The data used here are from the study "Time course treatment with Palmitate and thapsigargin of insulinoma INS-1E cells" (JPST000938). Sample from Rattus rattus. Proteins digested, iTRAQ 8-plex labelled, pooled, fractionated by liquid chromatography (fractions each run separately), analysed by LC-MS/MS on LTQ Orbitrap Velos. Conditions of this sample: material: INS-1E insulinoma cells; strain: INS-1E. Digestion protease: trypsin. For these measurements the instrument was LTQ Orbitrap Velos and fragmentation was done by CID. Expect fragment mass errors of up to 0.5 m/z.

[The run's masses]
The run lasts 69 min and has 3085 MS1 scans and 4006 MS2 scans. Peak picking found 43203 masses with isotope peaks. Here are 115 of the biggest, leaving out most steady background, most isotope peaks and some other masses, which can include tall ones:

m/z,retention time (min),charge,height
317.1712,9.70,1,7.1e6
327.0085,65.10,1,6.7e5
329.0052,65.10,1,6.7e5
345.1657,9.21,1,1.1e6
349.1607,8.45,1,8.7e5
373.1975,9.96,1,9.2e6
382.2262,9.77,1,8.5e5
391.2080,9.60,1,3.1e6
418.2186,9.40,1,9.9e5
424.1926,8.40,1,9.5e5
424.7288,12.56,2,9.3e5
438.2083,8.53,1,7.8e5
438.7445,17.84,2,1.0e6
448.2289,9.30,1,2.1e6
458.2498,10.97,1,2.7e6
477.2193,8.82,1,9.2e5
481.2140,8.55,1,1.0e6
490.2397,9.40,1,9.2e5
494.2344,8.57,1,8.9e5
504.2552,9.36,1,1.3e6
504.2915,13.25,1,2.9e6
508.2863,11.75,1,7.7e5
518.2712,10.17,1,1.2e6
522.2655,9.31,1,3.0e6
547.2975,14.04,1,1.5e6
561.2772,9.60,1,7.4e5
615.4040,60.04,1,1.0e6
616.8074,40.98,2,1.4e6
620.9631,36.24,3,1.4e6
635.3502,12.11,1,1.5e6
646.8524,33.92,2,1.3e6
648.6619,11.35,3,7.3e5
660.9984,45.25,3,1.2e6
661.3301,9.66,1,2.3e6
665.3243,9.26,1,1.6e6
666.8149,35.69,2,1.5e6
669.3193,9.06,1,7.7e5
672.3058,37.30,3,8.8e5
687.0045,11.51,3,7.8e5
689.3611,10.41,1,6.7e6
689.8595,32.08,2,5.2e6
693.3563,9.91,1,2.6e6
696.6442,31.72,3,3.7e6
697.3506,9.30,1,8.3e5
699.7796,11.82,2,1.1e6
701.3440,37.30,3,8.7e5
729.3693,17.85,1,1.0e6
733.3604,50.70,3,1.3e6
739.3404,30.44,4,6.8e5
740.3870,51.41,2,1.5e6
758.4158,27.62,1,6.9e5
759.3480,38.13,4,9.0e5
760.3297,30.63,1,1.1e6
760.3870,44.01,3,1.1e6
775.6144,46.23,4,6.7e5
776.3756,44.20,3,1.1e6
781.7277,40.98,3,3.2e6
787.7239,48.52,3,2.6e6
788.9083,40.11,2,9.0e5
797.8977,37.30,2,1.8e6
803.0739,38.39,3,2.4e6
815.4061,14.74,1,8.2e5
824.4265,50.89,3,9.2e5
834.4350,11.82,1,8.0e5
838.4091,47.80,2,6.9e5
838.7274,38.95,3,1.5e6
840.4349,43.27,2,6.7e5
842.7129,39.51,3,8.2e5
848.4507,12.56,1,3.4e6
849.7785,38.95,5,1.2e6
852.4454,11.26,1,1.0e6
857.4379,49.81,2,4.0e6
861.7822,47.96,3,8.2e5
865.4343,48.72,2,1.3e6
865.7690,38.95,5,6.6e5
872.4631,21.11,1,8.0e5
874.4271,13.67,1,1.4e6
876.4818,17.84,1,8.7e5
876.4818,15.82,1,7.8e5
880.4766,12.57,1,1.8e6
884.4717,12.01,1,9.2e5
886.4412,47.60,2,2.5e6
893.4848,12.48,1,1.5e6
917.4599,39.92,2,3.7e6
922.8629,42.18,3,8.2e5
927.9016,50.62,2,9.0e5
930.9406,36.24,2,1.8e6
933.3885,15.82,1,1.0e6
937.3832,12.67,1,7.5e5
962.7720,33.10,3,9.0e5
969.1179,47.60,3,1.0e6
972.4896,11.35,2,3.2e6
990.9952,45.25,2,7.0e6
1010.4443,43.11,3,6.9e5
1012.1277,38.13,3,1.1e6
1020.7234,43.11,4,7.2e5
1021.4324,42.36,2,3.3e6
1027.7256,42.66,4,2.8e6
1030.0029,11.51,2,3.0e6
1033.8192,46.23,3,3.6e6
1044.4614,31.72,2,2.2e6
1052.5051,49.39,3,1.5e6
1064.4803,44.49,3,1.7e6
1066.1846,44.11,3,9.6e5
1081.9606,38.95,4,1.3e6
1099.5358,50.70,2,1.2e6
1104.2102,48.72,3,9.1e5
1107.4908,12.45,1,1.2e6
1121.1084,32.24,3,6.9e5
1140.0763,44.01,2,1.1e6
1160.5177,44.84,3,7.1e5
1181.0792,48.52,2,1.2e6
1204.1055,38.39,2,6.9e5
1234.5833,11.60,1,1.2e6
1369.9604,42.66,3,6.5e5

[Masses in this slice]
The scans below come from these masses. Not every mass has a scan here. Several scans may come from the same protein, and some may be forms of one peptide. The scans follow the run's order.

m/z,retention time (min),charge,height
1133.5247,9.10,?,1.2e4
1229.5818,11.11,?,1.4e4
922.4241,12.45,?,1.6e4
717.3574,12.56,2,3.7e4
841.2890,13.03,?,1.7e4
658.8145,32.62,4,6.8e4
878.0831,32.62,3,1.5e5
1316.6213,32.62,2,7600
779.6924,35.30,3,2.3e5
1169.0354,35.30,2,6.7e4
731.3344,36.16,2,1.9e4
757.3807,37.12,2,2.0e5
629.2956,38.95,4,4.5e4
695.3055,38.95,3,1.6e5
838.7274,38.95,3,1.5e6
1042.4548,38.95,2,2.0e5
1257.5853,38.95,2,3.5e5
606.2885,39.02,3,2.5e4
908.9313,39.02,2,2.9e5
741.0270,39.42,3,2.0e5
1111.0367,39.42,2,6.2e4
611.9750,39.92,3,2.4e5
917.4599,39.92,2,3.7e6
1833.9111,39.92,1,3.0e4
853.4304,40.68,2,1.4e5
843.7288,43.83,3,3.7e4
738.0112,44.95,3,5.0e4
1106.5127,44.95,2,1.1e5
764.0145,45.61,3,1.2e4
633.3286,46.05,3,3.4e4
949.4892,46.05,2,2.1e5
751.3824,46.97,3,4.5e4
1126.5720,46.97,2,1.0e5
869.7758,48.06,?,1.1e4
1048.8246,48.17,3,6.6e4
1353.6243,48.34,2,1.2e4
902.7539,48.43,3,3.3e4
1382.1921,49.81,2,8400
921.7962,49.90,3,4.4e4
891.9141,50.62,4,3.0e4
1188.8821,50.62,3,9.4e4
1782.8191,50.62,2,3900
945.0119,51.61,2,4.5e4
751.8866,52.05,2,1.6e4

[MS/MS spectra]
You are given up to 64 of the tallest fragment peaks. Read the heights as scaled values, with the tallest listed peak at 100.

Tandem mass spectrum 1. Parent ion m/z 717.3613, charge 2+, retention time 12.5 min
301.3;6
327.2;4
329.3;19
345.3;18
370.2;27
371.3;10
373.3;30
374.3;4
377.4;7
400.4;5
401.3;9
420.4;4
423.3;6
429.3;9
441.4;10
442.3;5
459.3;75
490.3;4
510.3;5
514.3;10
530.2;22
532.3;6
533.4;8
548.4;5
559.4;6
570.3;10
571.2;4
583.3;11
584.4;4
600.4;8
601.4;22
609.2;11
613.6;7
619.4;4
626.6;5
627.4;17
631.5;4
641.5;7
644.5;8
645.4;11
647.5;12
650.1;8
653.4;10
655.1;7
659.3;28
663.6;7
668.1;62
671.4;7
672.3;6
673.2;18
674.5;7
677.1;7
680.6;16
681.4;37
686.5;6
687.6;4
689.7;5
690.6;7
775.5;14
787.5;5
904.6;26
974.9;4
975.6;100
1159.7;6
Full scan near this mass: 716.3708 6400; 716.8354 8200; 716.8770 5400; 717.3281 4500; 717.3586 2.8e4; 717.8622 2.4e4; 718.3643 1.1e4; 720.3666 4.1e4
Fragment assignments:
* 459.3 = y5
* 530.2 = y6
* 659.3 = y7
* 787.5 = y8
* 420.4 = b1
* 548.4 = b2
* 647.5 = b3
* 775.5 = b4
* 904.6 = b5
* 975.6 = b6
* 1159.7 = b8
* 345.3 = y4-NH3
* 441.4 = y5-H2O
* 619.4 = a3
Peptide call: [iTRAQ8plex]-DQVQEAPSGQA
Match confidence: 0.99
Competing matches: none
From: Dipeptidyl peptidase 3 (Dpp3, O55096, Rattus norvegicus)

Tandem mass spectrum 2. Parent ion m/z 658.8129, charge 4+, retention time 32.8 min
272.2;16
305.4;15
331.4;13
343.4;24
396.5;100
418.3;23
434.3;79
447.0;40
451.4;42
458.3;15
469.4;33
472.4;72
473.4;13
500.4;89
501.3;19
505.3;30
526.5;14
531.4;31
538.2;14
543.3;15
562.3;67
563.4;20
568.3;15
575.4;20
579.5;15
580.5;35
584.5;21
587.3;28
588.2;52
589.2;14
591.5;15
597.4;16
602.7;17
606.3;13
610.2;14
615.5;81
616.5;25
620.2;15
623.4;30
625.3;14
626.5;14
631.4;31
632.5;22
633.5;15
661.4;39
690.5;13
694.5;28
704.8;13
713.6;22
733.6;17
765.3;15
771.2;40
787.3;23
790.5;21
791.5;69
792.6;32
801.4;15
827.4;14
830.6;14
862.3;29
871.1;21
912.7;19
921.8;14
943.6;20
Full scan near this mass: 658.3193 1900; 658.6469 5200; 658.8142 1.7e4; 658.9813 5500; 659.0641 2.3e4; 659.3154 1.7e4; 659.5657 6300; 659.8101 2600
Fragment assignments:
* 451.4 = y1
* 580.5 = y2
* 694.5 = y3
* 791.5 = y4
* 396.5 = y4^2
* 447.0 = y5^2
* 733.6 = y10^2
* 434.3 = b1
* 505.3 = b2
* 562.3 = b3
* 661.4 = b4
* 790.5 = b5
* 713.6 = b10^2
* 771.2 = b11^2
* 827.4 = b12^2
* 871.1 = b13^2
* 792.6 = y4 isotope
Peptide call: [iTRAQ8plex]-EAGVEM[Oxidation]DDEEDLSTPNEK[iTRAQ8plex]
Match confidence: 0.99
Competing matches: none
From: Aspartate--tRNA ligase, cytoplasmic (Dars1, P15178, Rattus norvegicus)

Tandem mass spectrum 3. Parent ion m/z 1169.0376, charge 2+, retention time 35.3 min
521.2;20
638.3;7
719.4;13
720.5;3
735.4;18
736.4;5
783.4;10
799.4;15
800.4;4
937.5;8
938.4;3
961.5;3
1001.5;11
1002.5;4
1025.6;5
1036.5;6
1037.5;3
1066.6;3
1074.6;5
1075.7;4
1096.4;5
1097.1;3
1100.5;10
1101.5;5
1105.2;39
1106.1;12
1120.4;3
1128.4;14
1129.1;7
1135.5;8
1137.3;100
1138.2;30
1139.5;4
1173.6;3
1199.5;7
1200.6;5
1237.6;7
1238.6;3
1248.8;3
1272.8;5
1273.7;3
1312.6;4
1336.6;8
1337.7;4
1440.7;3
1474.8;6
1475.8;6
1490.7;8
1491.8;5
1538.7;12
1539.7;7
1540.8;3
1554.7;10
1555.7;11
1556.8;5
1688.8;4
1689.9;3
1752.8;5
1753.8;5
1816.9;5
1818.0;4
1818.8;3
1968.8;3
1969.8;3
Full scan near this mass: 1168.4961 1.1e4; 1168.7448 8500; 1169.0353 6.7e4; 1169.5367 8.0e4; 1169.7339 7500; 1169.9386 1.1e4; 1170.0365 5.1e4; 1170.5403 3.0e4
Fragment assignments:
* 799.4 = y6
* 1001.5 = y8
* 1100.5 = y9
* 1199.5 = y10
* 1312.6 = y11
* 1440.7 = y12
* 1554.7 = y13
* 1816.9 = y15
* 521.2 = b2
* 783.4 = b4
* 1025.6 = b6
* 1237.6 = b8
* 1336.6 = b9
* 1538.7 = b11
* 1120.4 = b7-H2O
* 800.4 = y6 isotope
* 1002.5 = y8 isotope
* 1101.5 = y9 isotope
* 1200.6 = y10 isotope
* 1238.6 = b8 isotope
* 1337.7 = b9 isotope
* 1539.7 = b11 isotope
* 1555.7 = y13 isotope
* 1818.0 = y15 isotope
Peptide call: [iTRAQ8plex]-TDM[Oxidation]DNQIVVSDYAQM[Oxidation]DR
Match confidence: 0.99
Competing matches: none
From: T-complex protein 1 subunit delta (Cct4, Q7TPB1, Rattus norvegicus)

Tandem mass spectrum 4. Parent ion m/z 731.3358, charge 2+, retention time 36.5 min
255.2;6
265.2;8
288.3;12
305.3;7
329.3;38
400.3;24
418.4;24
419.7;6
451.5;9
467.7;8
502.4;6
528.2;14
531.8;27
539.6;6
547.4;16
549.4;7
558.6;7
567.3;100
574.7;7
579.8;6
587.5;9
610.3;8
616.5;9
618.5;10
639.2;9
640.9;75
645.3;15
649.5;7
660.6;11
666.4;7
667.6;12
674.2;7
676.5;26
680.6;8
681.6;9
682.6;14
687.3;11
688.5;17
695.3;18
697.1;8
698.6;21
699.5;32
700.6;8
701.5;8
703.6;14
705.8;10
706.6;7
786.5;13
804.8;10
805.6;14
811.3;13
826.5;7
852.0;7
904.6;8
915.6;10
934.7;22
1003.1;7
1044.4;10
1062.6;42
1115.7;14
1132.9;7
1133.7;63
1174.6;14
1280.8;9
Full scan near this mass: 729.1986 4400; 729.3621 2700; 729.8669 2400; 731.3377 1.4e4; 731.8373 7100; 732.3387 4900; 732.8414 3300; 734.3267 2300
Fragment assignments:
* 329.3 = y2
* 400.3 = y3
* 528.2 = y4
* 786.5 = y6
* 915.6 = y7
* 1044.4 = y8
* 418.4 = b1
* 547.4 = b2
* 676.5 = b3
* 805.6 = b4
* 934.7 = b5
* 1062.6 = b6
* 1133.7 = b7
* 1280.8 = b8
* 1115.7 = b7-H2O
Peptide call: [iTRAQ8plex]-LEEEEQAM[Oxidation]Y
Match confidence: 0.99
Competing matches: none
From: LEM domain nuclear envelope protein 2 (Lemd2, A0ABK0LKT7, Rattus norvegicus)

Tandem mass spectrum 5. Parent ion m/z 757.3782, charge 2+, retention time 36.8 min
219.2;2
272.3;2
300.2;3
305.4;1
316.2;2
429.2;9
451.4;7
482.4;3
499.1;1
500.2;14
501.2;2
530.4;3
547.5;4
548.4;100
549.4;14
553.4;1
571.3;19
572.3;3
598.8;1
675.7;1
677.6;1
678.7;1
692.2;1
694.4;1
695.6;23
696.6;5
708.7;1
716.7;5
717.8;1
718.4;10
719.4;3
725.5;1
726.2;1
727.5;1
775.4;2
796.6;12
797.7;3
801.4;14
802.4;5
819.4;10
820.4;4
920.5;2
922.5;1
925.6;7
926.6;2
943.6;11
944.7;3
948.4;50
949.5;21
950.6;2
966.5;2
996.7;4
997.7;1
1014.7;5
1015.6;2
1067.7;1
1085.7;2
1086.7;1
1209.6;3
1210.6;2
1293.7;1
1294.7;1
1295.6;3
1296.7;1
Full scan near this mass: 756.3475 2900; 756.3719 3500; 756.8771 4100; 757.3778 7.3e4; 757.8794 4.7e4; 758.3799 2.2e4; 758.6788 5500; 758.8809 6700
Fragment assignments:
* 451.4 = y1
* 548.4 = y2
* 695.6 = y3
* 796.6 = y4
* 943.6 = y5
* 1014.7 = y6
* 1085.7 = y7
* 300.2 = b3
* 429.2 = b4
* 500.2 = b5
* 571.3 = b6
* 718.4 = b7
* 819.4 = b8
* 966.5 = b9
* 530.4 = y2-H2O
* 925.6 = y5-H2O
* 996.7 = y6-H2O
* 482.4 = b5-H2O
* 801.4 = b8-H2O
* 948.4 = b9-H2O
* 501.2 = b5 isotope
* 549.4 = y2 isotope
* 572.3 = b6 isotope
* 696.6 = y3 isotope
* 719.4 = b7 isotope
* 797.7 = y4 isotope
* 820.4 = b8 isotope
* 944.7 = y5 isotope
* 949.5 = b9-H2O isotope
* 997.7 = y6-H2O isotope
* 1015.6 = y6 isotope
* 1086.7 = y7 isotope
Peptide call: [Acetyl]-ADAEAAM[Oxidation]TFPK[iTRAQ8plex]
Match confidence: 0.99
Competing matches: none
From: H/ACA ribonucleoprotein complex subunit DKC1 (Dkc1, P40615, Rattus norvegicus)

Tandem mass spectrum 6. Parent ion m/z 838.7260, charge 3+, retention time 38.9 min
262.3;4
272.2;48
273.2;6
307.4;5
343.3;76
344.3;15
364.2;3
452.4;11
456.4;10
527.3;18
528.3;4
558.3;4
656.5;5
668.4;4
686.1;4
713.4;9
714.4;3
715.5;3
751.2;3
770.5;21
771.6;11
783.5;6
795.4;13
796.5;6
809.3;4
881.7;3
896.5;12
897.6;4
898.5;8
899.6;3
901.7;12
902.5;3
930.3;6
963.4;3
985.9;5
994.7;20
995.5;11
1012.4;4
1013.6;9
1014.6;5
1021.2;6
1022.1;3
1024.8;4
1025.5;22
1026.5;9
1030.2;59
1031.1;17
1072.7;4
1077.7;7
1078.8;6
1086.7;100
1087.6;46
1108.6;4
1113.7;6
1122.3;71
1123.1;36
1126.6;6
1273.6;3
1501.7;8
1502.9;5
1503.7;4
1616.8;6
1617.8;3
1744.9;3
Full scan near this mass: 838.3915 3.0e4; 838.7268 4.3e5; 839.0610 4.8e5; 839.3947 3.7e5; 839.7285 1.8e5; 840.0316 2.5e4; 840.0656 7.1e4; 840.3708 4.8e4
Fragment assignments:
* 272.2 = y2
* 343.3 = y3
* 456.4 = y4
* 527.3 = y5
* 656.5 = y6
* 713.4 = y7
* 770.5 = y8
* 898.5 = y9
* 1013.6 = y10
* 452.4 = b1
* 668.4 = b3
* 783.5 = b4
* 896.5 = b5
* 1025.5 = b6
* 1273.6 = b8
* 1501.7 = b10
* 1616.8 = b11
* 1744.9 = b12
* 901.7 = b13^2
* 994.7 = b15^2
* 1030.2 = b16^2
* 1086.7 = b17^2
* 1122.3 = b18^2
* 528.3 = y5 isotope
* 714.4 = y7 isotope
* 771.6 = y8 isotope
* 897.6 = b5 isotope
* 899.6 = y9 isotope
* 1014.6 = y10 isotope
* 1026.5 = b6 isotope
* 1502.9 = b10 isotope
* 1617.8 = b11 isotope
Peptide call: [iTRAQ8plex]-M[Oxidation]DTDLETM[Oxidation]DLDQGGEALAPR
Match confidence: 0.99
Competing matches: none
From: U5 small nuclear ribonucleoprotein 200 kDa helicase (Snrnp200, F1LNJ2, Rattus norvegicus)

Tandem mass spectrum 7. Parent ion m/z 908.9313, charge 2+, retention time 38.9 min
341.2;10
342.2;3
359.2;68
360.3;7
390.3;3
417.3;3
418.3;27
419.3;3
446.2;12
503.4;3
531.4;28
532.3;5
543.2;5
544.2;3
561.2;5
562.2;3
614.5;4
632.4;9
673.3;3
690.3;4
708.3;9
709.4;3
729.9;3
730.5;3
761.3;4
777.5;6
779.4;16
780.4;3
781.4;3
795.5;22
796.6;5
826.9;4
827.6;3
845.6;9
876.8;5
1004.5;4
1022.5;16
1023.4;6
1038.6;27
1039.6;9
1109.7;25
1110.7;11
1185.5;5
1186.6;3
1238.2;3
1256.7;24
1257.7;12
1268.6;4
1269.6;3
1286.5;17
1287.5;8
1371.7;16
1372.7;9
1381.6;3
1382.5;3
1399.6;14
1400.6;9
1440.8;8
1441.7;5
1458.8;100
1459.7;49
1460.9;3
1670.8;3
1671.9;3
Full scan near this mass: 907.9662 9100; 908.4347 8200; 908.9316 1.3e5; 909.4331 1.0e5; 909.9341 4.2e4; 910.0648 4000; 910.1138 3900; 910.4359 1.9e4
Fragment assignments:
* 359.2 = y3
* 446.2 = y4
* 561.2 = y5
* 708.3 = y6
* 779.4 = y7
* 1022.5 = y9
* 1185.5 = y10
* 1286.5 = y11
* 1399.6 = y12
* 418.3 = b1
* 531.4 = b2
* 632.4 = b3
* 795.5 = b4
* 1038.6 = b6
* 1109.7 = b7
* 1256.7 = b8
* 1371.7 = b9
* 1458.8 = b10
* 1670.8 = b12
* 341.2 = y3-H2O
* 543.2 = y5-H2O
* 690.3 = y6-H2O
* 761.3 = y7-H2O
* 1004.5 = y9-H2O
* 1268.6 = y11-H2O
* 1381.6 = y12-H2O
* 1382.5 = y12-NH3
* 614.5 = b3-H2O
* 777.5 = b4-H2O
* 1440.8 = b10-H2O
* 390.3 = a1
* 503.4 = a2
* 360.3 = y3 isotope
* 419.3 = b1 isotope
* 532.3 = b2 isotope
* 709.4 = y6 isotope
* 780.4 = y7 isotope
* 796.6 = b4 isotope
* 1023.4 = y9 isotope
* 1039.6 = b6 isotope
* 1110.7 = b7 isotope
* 1186.6 = y10 isotope
* 1257.7 = b8 isotope
* 1287.5 = y11 isotope
* 1372.7 = b9 isotope
* 1400.6 = y12 isotope
* 1459.7 = b10 isotope
* 1671.9 = b12 isotope
Peptide call: [iTRAQ8plex]-IITYNEAM[Oxidation]DSPDQ
Match confidence: 0.99
Competing matches: none
From: Nuclear FMR1 interacting protein 2 (Nufip2, A0ABK0LC18, Rattus norvegicus)

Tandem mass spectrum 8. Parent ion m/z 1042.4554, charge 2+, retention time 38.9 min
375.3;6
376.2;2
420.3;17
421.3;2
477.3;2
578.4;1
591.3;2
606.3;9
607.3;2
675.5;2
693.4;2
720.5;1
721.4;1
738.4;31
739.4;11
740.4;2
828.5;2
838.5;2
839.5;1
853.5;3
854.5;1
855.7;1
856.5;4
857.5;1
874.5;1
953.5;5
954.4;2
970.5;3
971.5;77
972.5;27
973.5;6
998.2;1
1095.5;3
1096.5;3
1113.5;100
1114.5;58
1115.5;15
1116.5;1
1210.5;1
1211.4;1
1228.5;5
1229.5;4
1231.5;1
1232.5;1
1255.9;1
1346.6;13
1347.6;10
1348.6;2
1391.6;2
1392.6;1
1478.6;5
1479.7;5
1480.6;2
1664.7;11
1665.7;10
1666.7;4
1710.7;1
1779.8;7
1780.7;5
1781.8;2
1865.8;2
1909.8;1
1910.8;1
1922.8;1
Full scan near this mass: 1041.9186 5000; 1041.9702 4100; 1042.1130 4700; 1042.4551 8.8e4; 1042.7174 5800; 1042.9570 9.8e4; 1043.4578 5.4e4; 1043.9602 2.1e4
Fragment assignments:
* 375.3 = y3
* 591.3 = y5
* 738.4 = y6
* 853.5 = y7
* 1113.5 = y9
* 1228.5 = y10
* 1478.6 = y12
* 1664.7 = y14
* 420.3 = b1
* 477.3 = b2
* 606.3 = b3
* 693.4 = b4
* 856.5 = b5
* 971.5 = b6
* 1346.6 = b9
* 1909.8 = b14
* 1095.5 = y9-H2O
* 1210.5 = y10-H2O
* 675.5 = b4-H2O
* 838.5 = b5-H2O
* 953.5 = b6-H2O
* 578.4 = a3
* 828.5 = a5
* 376.2 = y3 isotope
* 421.3 = b1 isotope
* 607.3 = b3 isotope
* 739.4 = y6 isotope
* 839.5 = b5-H2O isotope
* 854.5 = y7 isotope
* 857.5 = b5 isotope
* 954.4 = b6-H2O isotope
* 972.5 = b6 isotope
* 1114.5 = y9 isotope
* 1229.5 = y10 isotope
* 1347.6 = b9 isotope
* 1479.7 = y12 isotope
* 1665.7 = y14 isotope
* 1910.8 = b14 isotope
Peptide call: [iTRAQ8plex]-DGESYDPYDFSEAER
Match confidence: 0.99
Competing matches: none
From: DNA replication licensing factor MCM3 (Mcm3, D3ZFP4, Rattus norvegicus)

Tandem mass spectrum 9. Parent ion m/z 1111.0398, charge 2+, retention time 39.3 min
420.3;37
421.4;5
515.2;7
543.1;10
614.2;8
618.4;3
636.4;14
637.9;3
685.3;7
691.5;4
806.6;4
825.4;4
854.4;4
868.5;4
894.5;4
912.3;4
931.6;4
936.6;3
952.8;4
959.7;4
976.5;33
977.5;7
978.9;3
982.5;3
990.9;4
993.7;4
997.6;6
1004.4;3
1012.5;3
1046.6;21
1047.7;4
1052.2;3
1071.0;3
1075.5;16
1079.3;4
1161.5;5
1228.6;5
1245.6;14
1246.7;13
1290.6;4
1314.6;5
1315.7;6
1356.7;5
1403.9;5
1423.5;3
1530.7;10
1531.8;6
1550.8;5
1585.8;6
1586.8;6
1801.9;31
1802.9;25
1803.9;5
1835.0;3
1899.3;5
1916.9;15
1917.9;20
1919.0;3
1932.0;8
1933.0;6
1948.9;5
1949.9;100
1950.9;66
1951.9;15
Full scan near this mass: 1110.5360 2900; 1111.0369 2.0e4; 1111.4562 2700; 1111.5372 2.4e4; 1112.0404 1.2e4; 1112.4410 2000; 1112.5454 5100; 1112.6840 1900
Fragment assignments:
* 931.6 = y8
* 1245.6 = y11
* 1585.8 = y14
* 1801.9 = y16
* 420.3 = b1
* 636.4 = b3
* 976.5 = b6
* 1161.5 = b8
* 1290.6 = b9
* 1550.8 = b11
* 1835.0 = b14
* 1949.9 = b15
* 1228.6 = y11-NH3
* 614.2 = y11-H2O^2
* 618.4 = b3-H2O
* 1932.0 = b15-H2O
* 421.4 = b1 isotope
* 977.5 = b6 isotope
* 1246.7 = y11 isotope
* 1586.8 = y14 isotope
* 1802.9 = y16 isotope
* 1950.9 = b15 isotope
Peptide call: [iTRAQ8plex]-N[Deamidated]SEPQDQGELFQGVDPR
Match confidence: 0.98
Competing matches: none
From: Neurosecretory protein VGF (Vgf, P20156, Rattus norvegicus)

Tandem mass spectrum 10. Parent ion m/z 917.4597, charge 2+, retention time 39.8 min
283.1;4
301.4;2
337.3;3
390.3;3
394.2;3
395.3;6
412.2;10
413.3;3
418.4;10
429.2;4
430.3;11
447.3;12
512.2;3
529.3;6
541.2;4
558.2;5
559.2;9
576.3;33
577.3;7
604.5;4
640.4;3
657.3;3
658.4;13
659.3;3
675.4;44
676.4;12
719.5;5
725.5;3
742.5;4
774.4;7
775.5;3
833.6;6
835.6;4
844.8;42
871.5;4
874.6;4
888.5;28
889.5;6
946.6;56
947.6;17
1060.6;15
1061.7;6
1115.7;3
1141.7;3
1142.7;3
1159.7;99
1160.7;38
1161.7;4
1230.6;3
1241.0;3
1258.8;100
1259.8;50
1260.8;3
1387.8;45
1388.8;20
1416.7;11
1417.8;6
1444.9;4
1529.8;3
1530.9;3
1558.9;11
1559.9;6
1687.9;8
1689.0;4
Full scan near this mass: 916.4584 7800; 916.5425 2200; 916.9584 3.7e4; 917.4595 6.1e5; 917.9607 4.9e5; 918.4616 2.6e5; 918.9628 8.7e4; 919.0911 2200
Fragment assignments:
* 447.3 = y4
* 576.3 = y5
* 675.4 = y6
* 774.4 = y7
* 888.5 = y8
* 1115.7 = y10
* 1230.6 = y11
* 1416.7 = y13
* 418.4 = b1
* 604.5 = b3
* 719.5 = b4
* 833.6 = b5
* 946.6 = b6
* 1060.6 = b7
* 1159.7 = b8
* 1258.8 = b9
* 1387.8 = b10
* 1444.9 = b11
* 1558.9 = b12
* 1687.9 = b13
* 429.2 = y4-H2O
* 430.3 = y4-NH3
* 558.2 = y5-H2O
* 559.2 = y5-NH3
* 657.3 = y6-H2O
* 658.4 = y6-NH3
* 871.5 = y8-NH3
* 1141.7 = b8-H2O
* 1142.7 = b8-NH3
* 577.3 = y5 isotope
* 659.3 = y6-NH3 isotope
* 676.4 = y6 isotope
* 775.5 = y7 isotope
* 889.5 = y8 isotope
* 947.6 = b6 isotope
* 1061.7 = b7 isotope
* 1160.7 = b8 isotope
* 1259.8 = b9 isotope
* 1388.8 = b10 isotope
* 1417.8 = y13 isotope
* 1559.9 = b12 isotope
* 1689.0 = b13 isotope
Peptide call: [iTRAQ8plex]-LGEDNINVVEGNEQ
Match confidence: 0.99
Competing matches: none
From: Serine protease 1 (PRSS1, P00760, Bos taurus), a common contaminant

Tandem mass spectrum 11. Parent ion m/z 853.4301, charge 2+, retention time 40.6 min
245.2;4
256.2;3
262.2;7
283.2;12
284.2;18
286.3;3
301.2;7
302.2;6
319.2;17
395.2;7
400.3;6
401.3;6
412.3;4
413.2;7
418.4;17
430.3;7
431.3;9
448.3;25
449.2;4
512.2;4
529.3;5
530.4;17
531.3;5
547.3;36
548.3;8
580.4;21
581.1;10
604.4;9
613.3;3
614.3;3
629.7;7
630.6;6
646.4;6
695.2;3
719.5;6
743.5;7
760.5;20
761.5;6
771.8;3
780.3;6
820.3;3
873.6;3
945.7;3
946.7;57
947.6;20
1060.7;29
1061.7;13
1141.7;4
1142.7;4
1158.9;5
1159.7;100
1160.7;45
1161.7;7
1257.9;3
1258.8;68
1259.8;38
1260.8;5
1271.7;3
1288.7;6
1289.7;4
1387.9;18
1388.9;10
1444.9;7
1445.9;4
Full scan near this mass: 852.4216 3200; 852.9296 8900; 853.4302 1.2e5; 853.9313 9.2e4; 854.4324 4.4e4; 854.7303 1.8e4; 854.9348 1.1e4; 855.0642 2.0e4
Relative to scan 10, the neutral mass is about 128.06 Da lighter. The peaks in common include that scan's b3, b4, b6, b7, b8, b9, b10 and b11. Shifted by that mass: that scan's y4 to 319.2 (y3 here), y5 to 448.3 (y4 here), y6 to 547.3 (y5 here), y7 to 646.4 (y6 here), y8 to 760.5 (y7 here).
Fragment assignments:
* 262.2 = y2
* 319.2 = y3
* 448.3 = y4
* 547.3 = y5
* 646.4 = y6
* 760.5 = y7
* 873.6 = y8
* 1288.7 = y12
* 418.4 = b1
* 604.4 = b3
* 719.5 = b4
* 946.7 = b6
* 1060.7 = b7
* 1159.7 = b8
* 1258.8 = b9
* 1387.9 = b10
* 1444.9 = b11
* 245.2 = y2-NH3
* 301.2 = y3-H2O
* 430.3 = y4-H2O
* 431.3 = y4-NH3
* 529.3 = y5-H2O
* 530.4 = y5-NH3
* 743.5 = y7-NH3
* 1271.7 = y12-NH3
* 1141.7 = b8-H2O
* 1142.7 = b8-NH3
* 449.2 = y4 isotope
* 531.3 = y5-NH3 isotope
* 548.3 = y5 isotope
* 761.5 = y7 isotope
* 947.6 = b6 isotope
* 1061.7 = b7 isotope
* 1160.7 = b8 isotope
* 1259.8 = b9 isotope
* 1289.7 = y12 isotope
* 1388.9 = b10 isotope
* 1445.9 = b11 isotope
Peptide call: [iTRAQ8plex]-LGEDNINVVEGNE
Match confidence: 0.99
Competing matches: none
From: Serine protease 1 (PRSS1, P00760, Bos taurus), a common contaminant

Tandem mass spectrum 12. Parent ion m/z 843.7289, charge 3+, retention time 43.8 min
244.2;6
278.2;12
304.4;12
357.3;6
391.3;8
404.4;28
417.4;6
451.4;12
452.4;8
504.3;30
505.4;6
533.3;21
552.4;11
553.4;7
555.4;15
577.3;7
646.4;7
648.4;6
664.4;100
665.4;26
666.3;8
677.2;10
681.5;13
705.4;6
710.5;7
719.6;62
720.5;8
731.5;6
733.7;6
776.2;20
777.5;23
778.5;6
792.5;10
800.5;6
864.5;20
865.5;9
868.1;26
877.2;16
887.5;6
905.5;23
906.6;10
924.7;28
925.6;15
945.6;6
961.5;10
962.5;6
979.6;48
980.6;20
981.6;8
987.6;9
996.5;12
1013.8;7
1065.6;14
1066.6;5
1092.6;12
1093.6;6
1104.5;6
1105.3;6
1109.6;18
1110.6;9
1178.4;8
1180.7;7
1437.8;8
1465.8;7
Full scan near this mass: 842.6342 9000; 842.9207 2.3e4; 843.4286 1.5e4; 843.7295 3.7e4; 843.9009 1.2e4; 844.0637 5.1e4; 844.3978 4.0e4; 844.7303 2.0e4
Fragment assignments:
* 304.4 = y2
* 417.4 = y3
* 504.3 = y4
* 664.4 = y5
* 777.5 = y6
* 864.5 = y7
* 979.6 = y8
* 1092.6 = y9
* 404.4 = b1
* 533.3 = b2
* 648.4 = b3
* 705.4 = b4
* 792.5 = b5
* 905.5 = b6
* 1065.6 = b7
* 1180.7 = b8
* 1437.8 = b10
* 719.6 = b10^2
* 776.2 = b11^2
* 877.2 = b13^2
* 1013.8 = b15^2
* 1178.4 = b18^2
* 961.5 = y8-H2O
* 887.5 = b6-H2O
* 710.5 = b10-H2O^2
* 868.1 = b13-H2O^2
* 924.7 = b14-H2O^2
* 1104.5 = b17-H2O^2
* 665.4 = y5 isotope
* 778.5 = y6 isotope
* 865.5 = y7 isotope
* 906.6 = b6 isotope
* 980.6 = y8 isotope
* 1066.6 = b7 isotope
* 1093.6 = y9 isotope
Peptide call: [iTRAQ8plex]-VEN[Deamidated]GSLC[Carbamidomethyl]DQEIDSIC[Carbamidomethyl]SIER
Match confidence: 0.95
Competing matches: none
From: Phosphatidylinositol 3,4,5-trisphosphate 3-phosphatase and dual-specificity protein phosphatase PTEN (Pten, O54857, Rattus norvegicus)

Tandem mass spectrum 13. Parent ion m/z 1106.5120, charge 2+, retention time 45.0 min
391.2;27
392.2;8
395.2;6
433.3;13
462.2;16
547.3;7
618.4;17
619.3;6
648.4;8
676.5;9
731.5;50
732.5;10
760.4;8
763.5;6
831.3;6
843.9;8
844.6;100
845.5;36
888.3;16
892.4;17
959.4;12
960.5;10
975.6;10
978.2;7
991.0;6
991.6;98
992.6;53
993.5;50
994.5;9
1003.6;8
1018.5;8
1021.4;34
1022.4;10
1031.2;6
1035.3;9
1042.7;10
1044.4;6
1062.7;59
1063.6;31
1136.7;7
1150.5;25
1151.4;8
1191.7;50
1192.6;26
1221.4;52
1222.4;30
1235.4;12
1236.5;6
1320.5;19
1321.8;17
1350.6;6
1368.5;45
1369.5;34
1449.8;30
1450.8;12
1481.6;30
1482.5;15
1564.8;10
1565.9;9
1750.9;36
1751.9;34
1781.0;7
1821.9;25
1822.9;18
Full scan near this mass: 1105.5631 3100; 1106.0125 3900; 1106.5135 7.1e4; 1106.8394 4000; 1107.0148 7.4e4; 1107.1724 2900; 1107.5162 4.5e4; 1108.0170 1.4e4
Fragment assignments:
* 391.2 = y4
* 462.2 = y5
* 648.4 = y7
* 763.5 = y8
* 892.4 = y9
* 1021.4 = y10
* 1150.5 = y11
* 1221.4 = y12
* 1368.5 = y13
* 1481.6 = y14
* 433.3 = b1
* 547.3 = b2
* 618.4 = b3
* 731.5 = b4
* 844.6 = b5
* 991.6 = b6
* 1062.7 = b7
* 1191.7 = b8
* 1449.8 = b10
* 1564.8 = b11
* 1750.9 = b13
* 1821.9 = b14
* 1350.6 = y13-H2O
* 392.2 = y4 isotope
* 619.3 = b3 isotope
* 732.5 = b4 isotope
* 845.5 = b5 isotope
* 992.6 = b6 isotope
* 1022.4 = y10 isotope
* 1063.6 = b7 isotope
* 1151.4 = y11 isotope
* 1192.6 = b8 isotope
* 1222.4 = y12 isotope
* 1369.5 = y13 isotope
* 1450.8 = b10 isotope
* 1482.5 = y14 isotope
* 1565.9 = b11 isotope
* 1751.9 = b13 isotope
* 1822.9 = b14 isotope
Peptide call: [iTRAQ8plex]-QNALLFAEEEDGEAGAED
Match confidence: 0.99
Competing matches: none
From: Neurosecretory protein VGF (Vgf, P20156, Rattus norvegicus)

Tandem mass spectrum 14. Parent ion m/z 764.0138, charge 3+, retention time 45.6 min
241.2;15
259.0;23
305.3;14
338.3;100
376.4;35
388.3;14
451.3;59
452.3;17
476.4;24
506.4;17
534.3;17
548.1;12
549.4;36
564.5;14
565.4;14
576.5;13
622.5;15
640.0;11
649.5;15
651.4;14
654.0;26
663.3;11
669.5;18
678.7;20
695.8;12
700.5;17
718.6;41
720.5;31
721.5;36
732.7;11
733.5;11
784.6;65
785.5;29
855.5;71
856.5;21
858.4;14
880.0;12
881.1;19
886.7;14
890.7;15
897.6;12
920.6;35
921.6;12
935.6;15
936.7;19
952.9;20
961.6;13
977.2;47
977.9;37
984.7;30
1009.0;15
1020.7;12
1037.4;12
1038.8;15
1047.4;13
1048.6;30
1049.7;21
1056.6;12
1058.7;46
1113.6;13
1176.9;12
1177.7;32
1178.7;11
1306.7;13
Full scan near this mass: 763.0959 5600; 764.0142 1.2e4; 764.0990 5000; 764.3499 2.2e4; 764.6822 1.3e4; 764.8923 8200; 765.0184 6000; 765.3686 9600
Fragment assignments:
* 338.3 = y2
* 451.3 = y3
* 669.5 = y4
* 784.6 = y5
* 855.5 = y6
* 984.7 = y7
* 1113.6 = y8
* 678.7 = y10^2
* 376.4 = b1
* 576.5 = b3
* 935.6 = b6
* 1048.6 = b7
* 1177.7 = b8
* 1306.7 = b9
* 654.0 = b9^2
* 718.6 = b10^2
* 920.6 = b13^2
* 977.2 = b14^2
* 1058.7 = b15^2
* 651.4 = y4-H2O
* 452.3 = y3 isotope
* 785.5 = y5 isotope
* 856.5 = y6 isotope
* 1049.7 = b7 isotope
* 1178.7 = b8 isotope
Peptide call: [iTRAQ8plex]-AAEDDELEEEADW[Dioxidation]IYR
Match confidence: 0.90
Competing matches: none
From: SPT6 homolog, histone chaperone and transcription elongation factor (Supt6h, F1LR36, Rattus norvegicus)

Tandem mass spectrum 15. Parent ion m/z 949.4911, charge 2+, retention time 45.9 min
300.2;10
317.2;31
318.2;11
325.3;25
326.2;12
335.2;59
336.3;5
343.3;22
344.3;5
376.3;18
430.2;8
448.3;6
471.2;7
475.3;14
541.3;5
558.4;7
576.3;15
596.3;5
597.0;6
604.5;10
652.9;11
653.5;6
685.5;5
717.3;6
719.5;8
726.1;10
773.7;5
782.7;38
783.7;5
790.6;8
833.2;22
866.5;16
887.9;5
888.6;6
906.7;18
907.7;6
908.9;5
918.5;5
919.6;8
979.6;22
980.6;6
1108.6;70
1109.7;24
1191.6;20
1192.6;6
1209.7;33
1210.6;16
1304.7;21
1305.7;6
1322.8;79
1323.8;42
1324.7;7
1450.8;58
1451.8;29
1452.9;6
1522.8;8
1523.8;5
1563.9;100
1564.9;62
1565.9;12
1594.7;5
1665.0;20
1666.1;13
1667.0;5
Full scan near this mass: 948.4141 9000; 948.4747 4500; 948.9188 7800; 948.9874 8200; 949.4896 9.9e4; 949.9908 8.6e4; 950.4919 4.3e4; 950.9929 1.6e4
Fragment assignments:
* 335.2 = y3
* 448.3 = y4
* 576.3 = y5
* 790.6 = y7
* 919.6 = y8
* 1522.8 = y13
* 376.3 = b1
* 475.3 = b2
* 604.5 = b3
* 719.5 = b4
* 866.5 = b5
* 979.6 = b6
* 1108.6 = b7
* 1209.7 = b8
* 1322.8 = b9
* 1450.8 = b10
* 1563.9 = b11
* 1665.0 = b12
* 317.2 = y3-H2O
* 430.2 = y4-H2O
* 558.4 = y5-H2O
* 1191.6 = b8-H2O
* 1304.7 = b9-H2O
* 980.6 = b6 isotope
* 1109.7 = b7 isotope
* 1192.6 = b8-H2O isotope
* 1210.6 = b8 isotope
* 1323.8 = b9 isotope
* 1451.8 = b10 isotope
* 1523.8 = y13 isotope
* 1564.9 = b11 isotope
* 1666.1 = b12 isotope
Peptide call: [iTRAQ8plex]-AVEDM[Oxidation]LETLQITQS
Match confidence: 0.99
Competing matches: none
From: ER membrane protein complex subunit 2 (Emc2, B0BNG0, Rattus norvegicus)

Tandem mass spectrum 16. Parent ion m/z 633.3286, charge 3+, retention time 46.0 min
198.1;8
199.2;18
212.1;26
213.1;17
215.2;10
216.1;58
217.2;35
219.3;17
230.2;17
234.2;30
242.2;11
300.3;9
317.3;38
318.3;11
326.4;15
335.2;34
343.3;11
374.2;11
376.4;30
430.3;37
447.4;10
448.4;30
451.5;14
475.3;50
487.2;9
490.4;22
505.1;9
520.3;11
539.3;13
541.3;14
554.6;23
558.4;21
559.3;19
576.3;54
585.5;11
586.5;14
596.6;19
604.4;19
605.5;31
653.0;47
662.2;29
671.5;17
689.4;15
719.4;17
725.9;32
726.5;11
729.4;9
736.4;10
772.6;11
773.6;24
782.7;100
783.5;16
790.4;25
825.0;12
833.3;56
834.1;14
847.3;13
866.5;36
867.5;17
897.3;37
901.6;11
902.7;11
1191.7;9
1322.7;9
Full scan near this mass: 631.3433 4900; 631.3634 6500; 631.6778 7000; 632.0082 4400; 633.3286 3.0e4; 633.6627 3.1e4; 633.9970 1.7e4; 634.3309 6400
The same neutral mass as scan 15, at another charge and at about the same time. The peaks in common include scan 15's b3, b4, b5, b9, y3, y4, y5 and y7.
Fragment assignments:
* 234.2 = y2
* 335.2 = y3
* 448.4 = y4
* 576.3 = y5
* 689.4 = y6
* 790.4 = y7
* 376.4 = b1
* 475.3 = b2
* 604.4 = b3
* 719.4 = b4
* 866.5 = b5
* 605.5 = b8^2
* 1322.7 = b9
* 662.2 = b9^2
* 725.9 = b10^2
* 782.7 = b11^2
* 833.3 = b12^2
* 897.3 = b13^2
* 430.3 = y4-H2O
* 558.4 = y5-H2O
* 596.6 = b8-H2O^2
* 653.0 = b9-H2O^2
* 773.6 = b11-H2O^2
* 447.4 = a2
* 867.5 = b5 isotope
Peptide call: [iTRAQ8plex]-AVEDM[Oxidation]LETLQITQS
Match confidence: 0.99
Competing matches: none
From: ER membrane protein complex subunit 2 (Emc2, B0BNG0, Rattus norvegicus)

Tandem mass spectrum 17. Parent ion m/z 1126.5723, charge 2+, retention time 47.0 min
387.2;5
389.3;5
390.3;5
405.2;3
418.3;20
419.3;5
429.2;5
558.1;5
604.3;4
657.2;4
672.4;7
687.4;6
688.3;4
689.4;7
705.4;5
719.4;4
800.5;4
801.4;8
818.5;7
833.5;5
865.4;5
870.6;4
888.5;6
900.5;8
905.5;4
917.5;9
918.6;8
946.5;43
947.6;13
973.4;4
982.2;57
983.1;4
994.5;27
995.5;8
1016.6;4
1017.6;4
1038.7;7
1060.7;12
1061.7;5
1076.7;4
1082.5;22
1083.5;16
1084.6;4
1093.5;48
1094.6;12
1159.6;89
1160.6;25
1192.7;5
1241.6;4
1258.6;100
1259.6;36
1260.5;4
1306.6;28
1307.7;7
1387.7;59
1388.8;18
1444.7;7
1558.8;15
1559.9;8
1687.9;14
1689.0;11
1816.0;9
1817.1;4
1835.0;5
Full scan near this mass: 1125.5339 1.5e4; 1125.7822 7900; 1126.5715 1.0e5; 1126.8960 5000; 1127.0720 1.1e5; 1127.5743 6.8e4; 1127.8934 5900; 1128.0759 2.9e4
Compared with scan 10, the neutral mass is about 418.23 Da heavier. The peaks in common include that scan's b6, b7, b8, b9, b10, b11, b12 and b13. Moved by the same mass: scan 10's y4 to 865.4 (y8 here), y5 to 994.5 (y9 here), y6 to 1093.5 (y10 here), y7 to 1192.7 (y11 here), y8 to 1306.6 (y12 here).
Fragment assignments:
* 865.4 = y8
* 994.5 = y9
* 1093.5 = y10
* 1192.7 = y11
* 1306.6 = y12
* 1835.0 = y17
* 418.3 = b1
* 604.3 = b3
* 719.4 = b4
* 833.5 = b5
* 946.5 = b6
* 1060.7 = b7
* 1159.6 = b8
* 1258.6 = b9
* 1387.7 = b10
* 1444.7 = b11
* 1558.8 = b12
* 1687.9 = b13
* 1816.0 = b14
* 1241.6 = b9-NH3
* 947.6 = b6 isotope
* 995.5 = y9 isotope
* 1061.7 = b7 isotope
* 1094.6 = y10 isotope
* 1160.6 = b8 isotope
* 1259.6 = b9 isotope
* 1307.7 = y12 isotope
* 1388.8 = b10 isotope
* 1559.9 = b12 isotope
* 1689.0 = b13 isotope
* 1817.1 = b14 isotope
Peptide call: [iTRAQ8plex]-LGEDNINVVEGNEQFISA
Match confidence: 0.99
Competing matches: none
From: Serine protease 1 (PRSS1, P00760, Bos taurus), a common contaminant

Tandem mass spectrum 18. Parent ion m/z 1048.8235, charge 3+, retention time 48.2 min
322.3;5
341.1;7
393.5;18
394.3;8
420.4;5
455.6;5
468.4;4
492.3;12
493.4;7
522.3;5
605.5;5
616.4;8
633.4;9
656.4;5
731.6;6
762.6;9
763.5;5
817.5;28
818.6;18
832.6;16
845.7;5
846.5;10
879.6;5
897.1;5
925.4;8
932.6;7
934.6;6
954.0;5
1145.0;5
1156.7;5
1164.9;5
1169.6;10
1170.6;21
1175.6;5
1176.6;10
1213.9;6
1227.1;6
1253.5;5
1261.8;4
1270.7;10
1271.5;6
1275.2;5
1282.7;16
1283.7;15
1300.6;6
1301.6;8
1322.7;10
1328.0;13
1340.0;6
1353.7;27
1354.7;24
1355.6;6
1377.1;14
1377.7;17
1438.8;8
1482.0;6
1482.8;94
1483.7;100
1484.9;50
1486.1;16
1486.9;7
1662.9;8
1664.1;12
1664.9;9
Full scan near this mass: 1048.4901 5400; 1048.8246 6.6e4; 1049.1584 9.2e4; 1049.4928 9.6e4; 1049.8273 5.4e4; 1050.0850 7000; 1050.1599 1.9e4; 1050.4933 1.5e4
Fragment assignments:
* 322.3 = y2
* 393.5 = y3
* 492.3 = y4
* 605.5 = y5
* 817.5 = y7
* 932.6 = y8
* 1175.6 = y10
* 1322.7 = y11
* 1662.9 = y14
* 1328.0 = y23^2
* 420.4 = b1
* 633.4 = b4
* 762.6 = b5
* 925.4 = b6
* 1169.6 = b8
* 1282.7 = b9
* 1353.7 = b10
* 1482.8 = b11
* 1270.7 = b20^2
* 1377.1 = b22^2
* 1486.1 = b24^2
* 1261.8 = b20-H2O^2
* 763.5 = b5 isotope
* 818.6 = y7 isotope
* 1283.7 = b9 isotope
* 1354.7 = b10 isotope
* 1483.7 = b11 isotope
Peptide call: [iTRAQ8plex]-DAAAEYDELAEPQDFQDDPDIVAFR
Match confidence: 0.99
Competing matches: none
From: Dynactin subunit 4 (Dctn4, Q9QUR2, Rattus norvegicus)

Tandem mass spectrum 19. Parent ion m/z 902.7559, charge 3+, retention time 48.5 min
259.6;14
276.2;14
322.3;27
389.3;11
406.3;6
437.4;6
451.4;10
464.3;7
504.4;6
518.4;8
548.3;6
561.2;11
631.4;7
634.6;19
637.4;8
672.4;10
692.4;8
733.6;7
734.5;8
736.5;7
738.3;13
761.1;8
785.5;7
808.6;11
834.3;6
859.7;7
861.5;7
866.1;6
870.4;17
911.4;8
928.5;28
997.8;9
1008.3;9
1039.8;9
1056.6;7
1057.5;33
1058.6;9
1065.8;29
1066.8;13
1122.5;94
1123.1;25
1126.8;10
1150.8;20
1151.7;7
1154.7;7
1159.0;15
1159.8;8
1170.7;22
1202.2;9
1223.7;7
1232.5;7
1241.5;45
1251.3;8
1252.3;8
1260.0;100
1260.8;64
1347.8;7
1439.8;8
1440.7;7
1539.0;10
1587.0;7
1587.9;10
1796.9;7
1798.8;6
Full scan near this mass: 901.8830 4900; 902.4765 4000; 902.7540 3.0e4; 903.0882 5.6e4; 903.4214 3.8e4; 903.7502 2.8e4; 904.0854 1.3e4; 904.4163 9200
Fragment assignments:
* 464.3 = y4
* 692.4 = y6
* 1796.9 = y16
* 518.4 = b2
* 259.6 = b2^2
* 504.4 = b7^2
* 561.2 = b8^2
* 634.6 = b9^2
* 1439.8 = b11
* 1008.3 = b16^2
* 1065.8 = b17^2
* 1122.5 = b18^2
* 1150.8 = b19^2
* 1260.0 = b20^2
* 389.3 = y3-H2O
* 1056.6 = b17-H2O^2
* 1440.7 = b11 isotope
Peptide call: [iTRAQ8plex]-GRPPPTPLFGDDDDDDDIGW[Dioxidation]LG
Match confidence: 0.90
Competing matches: none
From: peptidylprolyl isomerase (Fkbp15, A0A8I6A7U0, Rattus norvegicus)

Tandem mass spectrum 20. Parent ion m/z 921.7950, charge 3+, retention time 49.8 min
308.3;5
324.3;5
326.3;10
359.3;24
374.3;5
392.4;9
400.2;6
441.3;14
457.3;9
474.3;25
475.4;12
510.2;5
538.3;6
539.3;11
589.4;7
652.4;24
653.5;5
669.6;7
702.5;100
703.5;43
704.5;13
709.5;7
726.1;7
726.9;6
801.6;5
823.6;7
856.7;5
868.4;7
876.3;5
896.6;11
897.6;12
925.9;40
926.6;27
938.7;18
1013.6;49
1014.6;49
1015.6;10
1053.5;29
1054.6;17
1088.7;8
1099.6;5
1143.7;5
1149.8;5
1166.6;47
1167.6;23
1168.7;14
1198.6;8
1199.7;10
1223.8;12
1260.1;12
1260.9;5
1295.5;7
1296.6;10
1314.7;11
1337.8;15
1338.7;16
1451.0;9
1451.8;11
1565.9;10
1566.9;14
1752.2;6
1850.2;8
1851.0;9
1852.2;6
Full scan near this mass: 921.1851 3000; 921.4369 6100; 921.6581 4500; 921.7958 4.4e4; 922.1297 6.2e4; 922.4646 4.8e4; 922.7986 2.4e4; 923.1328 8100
Fragment assignments:
* 359.3 = y3
* 474.3 = y4
* 589.4 = y5
* 702.5 = y6
* 1013.6 = y9
* 1198.6 = y11
* 392.4 = b1
* 539.3 = b2
* 652.4 = b3
* 709.5 = b4
* 823.6 = b5
* 938.7 = b6
* 1053.5 = b7
* 1166.6 = b8
* 1223.8 = b9
* 1337.8 = b10
* 1451.0 = b11
* 726.1 = b11^2
* 1565.9 = b12
* 876.3 = b14^2
* 1850.2 = b15
* 925.9 = b15^2
* 1260.1 = b21^2
* 457.3 = y4-NH3
* 896.6 = y8-H2O
* 897.6 = y8-NH3
* 1149.8 = b8-NH3
* 653.5 = b3 isotope
* 703.5 = y6 isotope
* 1054.6 = b7 isotope
* 1167.6 = b8 isotope
* 1338.7 = b10 isotope
* 1851.0 = b15 isotope
Peptide call: [iTRAQ8plex]-SFLGNDDIGNLDGQVPDLDDLAR
Match confidence: 0.99
Competing matches: none
From: E3 SUMO-protein ligase RanBP2 (Ranbp2, A0A8I5YC36, Rattus norvegicus)

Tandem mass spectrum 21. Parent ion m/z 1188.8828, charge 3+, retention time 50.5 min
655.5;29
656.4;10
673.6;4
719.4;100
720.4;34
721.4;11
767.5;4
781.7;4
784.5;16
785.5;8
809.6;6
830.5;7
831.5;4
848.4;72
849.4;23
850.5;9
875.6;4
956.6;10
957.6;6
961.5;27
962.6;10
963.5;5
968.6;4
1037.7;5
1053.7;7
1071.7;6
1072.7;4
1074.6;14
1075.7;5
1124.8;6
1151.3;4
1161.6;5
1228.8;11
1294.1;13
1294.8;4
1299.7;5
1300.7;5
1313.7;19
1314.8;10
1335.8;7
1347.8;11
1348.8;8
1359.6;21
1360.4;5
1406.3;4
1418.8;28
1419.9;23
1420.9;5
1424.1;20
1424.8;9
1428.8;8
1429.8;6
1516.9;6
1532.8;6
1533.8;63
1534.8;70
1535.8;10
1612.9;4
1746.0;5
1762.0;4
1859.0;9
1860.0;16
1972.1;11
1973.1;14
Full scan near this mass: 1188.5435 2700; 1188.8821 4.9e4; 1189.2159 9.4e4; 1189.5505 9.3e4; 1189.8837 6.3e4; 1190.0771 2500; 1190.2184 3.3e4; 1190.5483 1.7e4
Fragment assignments:
* 719.4 = y6
* 848.4 = y7
* 961.5 = y8
* 1074.6 = y9
* 1161.6 = y10
* 1335.8 = y12
* 809.6 = b4
* 956.6 = b5
* 1071.7 = b6
* 1347.8 = b8
* 1418.8 = b9
* 1533.8 = b10
* 1859.0 = b13
* 1972.1 = b14
* 1359.6 = b21^2
* 1424.1 = b22^2
* 830.5 = y7-H2O
* 1053.7 = b6-H2O
* 1612.9 = b11-H2O
* 720.4 = y6 isotope
* 831.5 = y7-H2O isotope
* 849.4 = y7 isotope
* 957.6 = b5 isotope
* 962.6 = y8 isotope
* 1072.7 = b6 isotope
* 1075.7 = y9 isotope
* 1348.8 = b8 isotope
* 1419.9 = b9 isotope
* 1534.8 = b10 isotope
* 1973.1 = b14 isotope
Peptide call: [iTRAQ8plex]-TQQFFDEM[Oxidation]ADPDLLEESSSLLEPNEM[Oxidation]GR
Match confidence: 0.99
Competing matches: none
From: V-type proton ATPase 116 kDa subunit a 1 (Atp6v0a1, P25286, Rattus norvegicus)

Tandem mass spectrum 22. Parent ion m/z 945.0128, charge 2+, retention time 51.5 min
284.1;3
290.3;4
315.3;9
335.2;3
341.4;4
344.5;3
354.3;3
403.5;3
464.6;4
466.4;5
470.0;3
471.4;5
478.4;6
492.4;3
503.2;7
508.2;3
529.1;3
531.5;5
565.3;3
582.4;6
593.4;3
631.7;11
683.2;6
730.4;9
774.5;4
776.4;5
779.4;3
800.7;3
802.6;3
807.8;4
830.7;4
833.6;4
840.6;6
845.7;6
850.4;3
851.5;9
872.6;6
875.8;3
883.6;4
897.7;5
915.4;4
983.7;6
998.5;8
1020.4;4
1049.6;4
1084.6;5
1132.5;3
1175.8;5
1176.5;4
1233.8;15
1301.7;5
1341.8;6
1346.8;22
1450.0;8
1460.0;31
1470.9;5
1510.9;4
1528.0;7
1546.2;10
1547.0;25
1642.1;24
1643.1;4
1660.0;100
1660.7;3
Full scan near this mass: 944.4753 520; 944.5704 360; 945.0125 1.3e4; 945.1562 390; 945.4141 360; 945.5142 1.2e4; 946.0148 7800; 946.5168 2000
Fragment assignments:
* 531.5 = b2
* 1233.8 = b9
* 1346.8 = b10
* 1460.0 = b11
* 1547.0 = b12
* 1660.0 = b13
* 1341.8 = y13-NH3
* 800.7 = b5-H2O
* 1642.1 = b13-H2O
Peptide call: [iTRAQ8plex]-ILDTADENGLLSLPN
Match confidence: 0.99
Competing matches: none
From: Endoplasmic reticulum lectin (Erlec1, A6JQD3, Rattus norvegicus)

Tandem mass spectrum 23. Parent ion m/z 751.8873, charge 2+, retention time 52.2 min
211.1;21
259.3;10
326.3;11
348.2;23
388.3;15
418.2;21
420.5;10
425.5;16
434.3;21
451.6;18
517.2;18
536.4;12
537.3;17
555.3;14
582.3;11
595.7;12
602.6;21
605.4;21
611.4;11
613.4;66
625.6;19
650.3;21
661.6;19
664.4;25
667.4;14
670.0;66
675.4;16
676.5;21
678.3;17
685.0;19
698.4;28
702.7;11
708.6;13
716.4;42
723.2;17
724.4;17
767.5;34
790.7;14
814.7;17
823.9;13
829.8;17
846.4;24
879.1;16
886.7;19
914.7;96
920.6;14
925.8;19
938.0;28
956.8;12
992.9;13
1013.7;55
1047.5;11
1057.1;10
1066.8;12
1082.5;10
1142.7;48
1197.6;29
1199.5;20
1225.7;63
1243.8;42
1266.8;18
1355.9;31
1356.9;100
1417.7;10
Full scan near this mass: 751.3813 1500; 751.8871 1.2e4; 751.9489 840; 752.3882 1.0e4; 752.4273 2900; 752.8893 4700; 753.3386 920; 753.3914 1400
Fragment assignments:
* 434.3 = b1
* 767.5 = b4
* 914.7 = b5
* 1013.7 = b6
* 1142.7 = b7
* 1243.8 = b8
* 1356.9 = b9
* 1225.7 = b8-H2O
Peptide call: [iTRAQ8plex]-EFDAFVETLQ
Match confidence: 0.98
Competing matches: none
From: Autophagy-related protein 13 (Atg13, A0A8I5Y5V4, Rattus norvegicus)

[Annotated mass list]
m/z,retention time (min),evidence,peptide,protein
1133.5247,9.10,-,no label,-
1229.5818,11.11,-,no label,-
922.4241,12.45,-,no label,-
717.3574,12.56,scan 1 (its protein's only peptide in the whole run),[iTRAQ8plex]-DQVQEAPSGQA,Dpp3 (rests on one peptide)
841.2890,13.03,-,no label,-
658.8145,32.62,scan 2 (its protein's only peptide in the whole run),[iTRAQ8plex]-EAGVEM[Oxidation]DDEEDLSTPNEK[iTRAQ8plex],Dars1 (rests on one peptide)
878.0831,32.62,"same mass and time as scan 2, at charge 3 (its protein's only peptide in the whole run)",[iTRAQ8plex]-EAGVEM[Oxidation]DDEEDLSTPNEK[iTRAQ8plex],Dars1 (rests on one peptide)
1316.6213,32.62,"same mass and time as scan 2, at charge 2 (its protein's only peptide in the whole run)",[iTRAQ8plex]-EAGVEM[Oxidation]DDEEDLSTPNEK[iTRAQ8plex],Dars1 (rests on one peptide)
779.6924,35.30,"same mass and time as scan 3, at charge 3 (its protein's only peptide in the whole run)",[iTRAQ8plex]-TDM[Oxidation]DNQIVVSDYAQM[Oxidation]DR,Cct4 (rests on one peptide)
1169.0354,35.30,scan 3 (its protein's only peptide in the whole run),[iTRAQ8plex]-TDM[Oxidation]DNQIVVSDYAQM[Oxidation]DR,Cct4 (rests on one peptide)
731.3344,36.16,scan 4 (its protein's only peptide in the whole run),[iTRAQ8plex]-LEEEEQAM[Oxidation]Y,Lemd2 (rests on one peptide)
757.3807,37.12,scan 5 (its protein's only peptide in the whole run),[Acetyl]-ADAEAAM[Oxidation]TFPK[iTRAQ8plex],Dkc1 (rests on one peptide)
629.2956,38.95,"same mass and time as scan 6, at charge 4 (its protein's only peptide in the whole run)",[iTRAQ8plex]-M[Oxidation]DTDLETM[Oxidation]DLDQGGEALAPR,Snrnp200 (rests on one peptide)
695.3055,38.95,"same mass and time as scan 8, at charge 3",[iTRAQ8plex]-DGESYDPYDFSEAER,Mcm3
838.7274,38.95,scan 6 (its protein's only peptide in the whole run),[iTRAQ8plex]-M[Oxidation]DTDLETM[Oxidation]DLDQGGEALAPR,Snrnp200 (rests on one peptide)
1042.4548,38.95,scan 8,[iTRAQ8plex]-DGESYDPYDFSEAER,Mcm3
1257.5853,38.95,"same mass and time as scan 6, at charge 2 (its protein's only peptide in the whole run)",[iTRAQ8plex]-M[Oxidation]DTDLETM[Oxidation]DLDQGGEALAPR,Snrnp200 (rests on one peptide)
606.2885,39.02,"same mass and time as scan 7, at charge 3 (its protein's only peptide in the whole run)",[iTRAQ8plex]-IITYNEAM[Oxidation]DSPDQ,Nufip2 (rests on one peptide)
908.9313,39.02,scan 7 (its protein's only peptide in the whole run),[iTRAQ8plex]-IITYNEAM[Oxidation]DSPDQ,Nufip2 (rests on one peptide)
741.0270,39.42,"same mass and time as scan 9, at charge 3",[iTRAQ8plex]-N[Deamidated]SEPQDQGELFQGVDPR,Vgf
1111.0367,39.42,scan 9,[iTRAQ8plex]-N[Deamidated]SEPQDQGELFQGVDPR,Vgf
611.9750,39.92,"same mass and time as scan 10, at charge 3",[iTRAQ8plex]-LGEDNINVVEGNEQ,"PRSS1 of Bos taurus, a contaminant"
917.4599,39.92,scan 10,[iTRAQ8plex]-LGEDNINVVEGNEQ,"PRSS1 of Bos taurus, a contaminant"
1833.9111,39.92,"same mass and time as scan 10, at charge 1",[iTRAQ8plex]-LGEDNINVVEGNEQ,"PRSS1 of Bos taurus, a contaminant"
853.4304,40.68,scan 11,[iTRAQ8plex]-LGEDNINVVEGNE,"PRSS1 of Bos taurus, a contaminant"
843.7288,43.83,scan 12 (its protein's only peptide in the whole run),[iTRAQ8plex]-VEN[Deamidated]GSLC[Carbamidomethyl]DQEIDSIC[Carbamidomethyl]SIER,Pten (rests on one peptide)
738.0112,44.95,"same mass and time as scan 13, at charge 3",[iTRAQ8plex]-QNALLFAEEEDGEAGAED,Vgf
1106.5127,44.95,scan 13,[iTRAQ8plex]-QNALLFAEEEDGEAGAED,Vgf
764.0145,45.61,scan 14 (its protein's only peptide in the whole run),[iTRAQ8plex]-AAEDDELEEEADW[Dioxidation]IYR,Supt6h (rests on one peptide)
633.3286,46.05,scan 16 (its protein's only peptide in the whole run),[iTRAQ8plex]-AVEDM[Oxidation]LETLQITQS,Emc2 (rests on one peptide)
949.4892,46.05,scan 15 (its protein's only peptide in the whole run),[iTRAQ8plex]-AVEDM[Oxidation]LETLQITQS,Emc2 (rests on one peptide)
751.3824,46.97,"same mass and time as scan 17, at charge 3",[iTRAQ8plex]-LGEDNINVVEGNEQFISA,"PRSS1 of Bos taurus, a contaminant"
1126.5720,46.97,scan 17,[iTRAQ8plex]-LGEDNINVVEGNEQFISA,"PRSS1 of Bos taurus, a contaminant"
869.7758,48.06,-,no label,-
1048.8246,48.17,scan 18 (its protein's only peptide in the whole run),[iTRAQ8plex]-DAAAEYDELAEPQDFQDDPDIVAFR,Dctn4 (rests on one peptide)
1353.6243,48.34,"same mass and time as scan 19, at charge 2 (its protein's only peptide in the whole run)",[iTRAQ8plex]-GRPPPTPLFGDDDDDDDIGW[Dioxidation]LG,Fkbp15 (rests on one peptide)
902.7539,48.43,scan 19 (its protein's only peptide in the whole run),[iTRAQ8plex]-GRPPPTPLFGDDDDDDDIGW[Dioxidation]LG,Fkbp15 (rests on one peptide)
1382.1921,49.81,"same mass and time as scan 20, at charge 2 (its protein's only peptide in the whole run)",[iTRAQ8plex]-SFLGNDDIGNLDGQVPDLDDLAR,Ranbp2 (rests on one peptide)
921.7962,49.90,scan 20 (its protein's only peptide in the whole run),[iTRAQ8plex]-SFLGNDDIGNLDGQVPDLDDLAR,Ranbp2 (rests on one peptide)
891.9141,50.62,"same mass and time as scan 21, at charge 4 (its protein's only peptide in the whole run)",[iTRAQ8plex]-TQQFFDEM[Oxidation]ADPDLLEESSSLLEPNEM[Oxidation]GR,Atp6v0a1 (rests on one peptide)
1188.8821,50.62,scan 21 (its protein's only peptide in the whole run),[iTRAQ8plex]-TQQFFDEM[Oxidation]ADPDLLEESSSLLEPNEM[Oxidation]GR,Atp6v0a1 (rests on one peptide)
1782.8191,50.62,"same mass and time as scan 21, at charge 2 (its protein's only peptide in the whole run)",[iTRAQ8plex]-TQQFFDEM[Oxidation]ADPDLLEESSSLLEPNEM[Oxidation]GR,Atp6v0a1 (rests on one peptide)
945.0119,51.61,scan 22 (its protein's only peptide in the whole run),[iTRAQ8plex]-ILDTADENGLLSLPN,Erlec1 (rests on one peptide)
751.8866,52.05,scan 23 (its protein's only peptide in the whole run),[iTRAQ8plex]-EFDAFVETLQ,Atg13 (rests on one peptide)

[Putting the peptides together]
- Scans 9 and 13: 2 peptides of Neurosecretory protein VGF (Vgf, P20156, Rattus norvegicus). These scans cover residues 65-81 and 403-420 of its 617 residues.
- Scans 10, 11 and 17: 3 peptides of Serine protease 1 (PRSS1, P00760, Bos taurus), a common contaminant. These scans cover residues 73-90 of its 246 residues.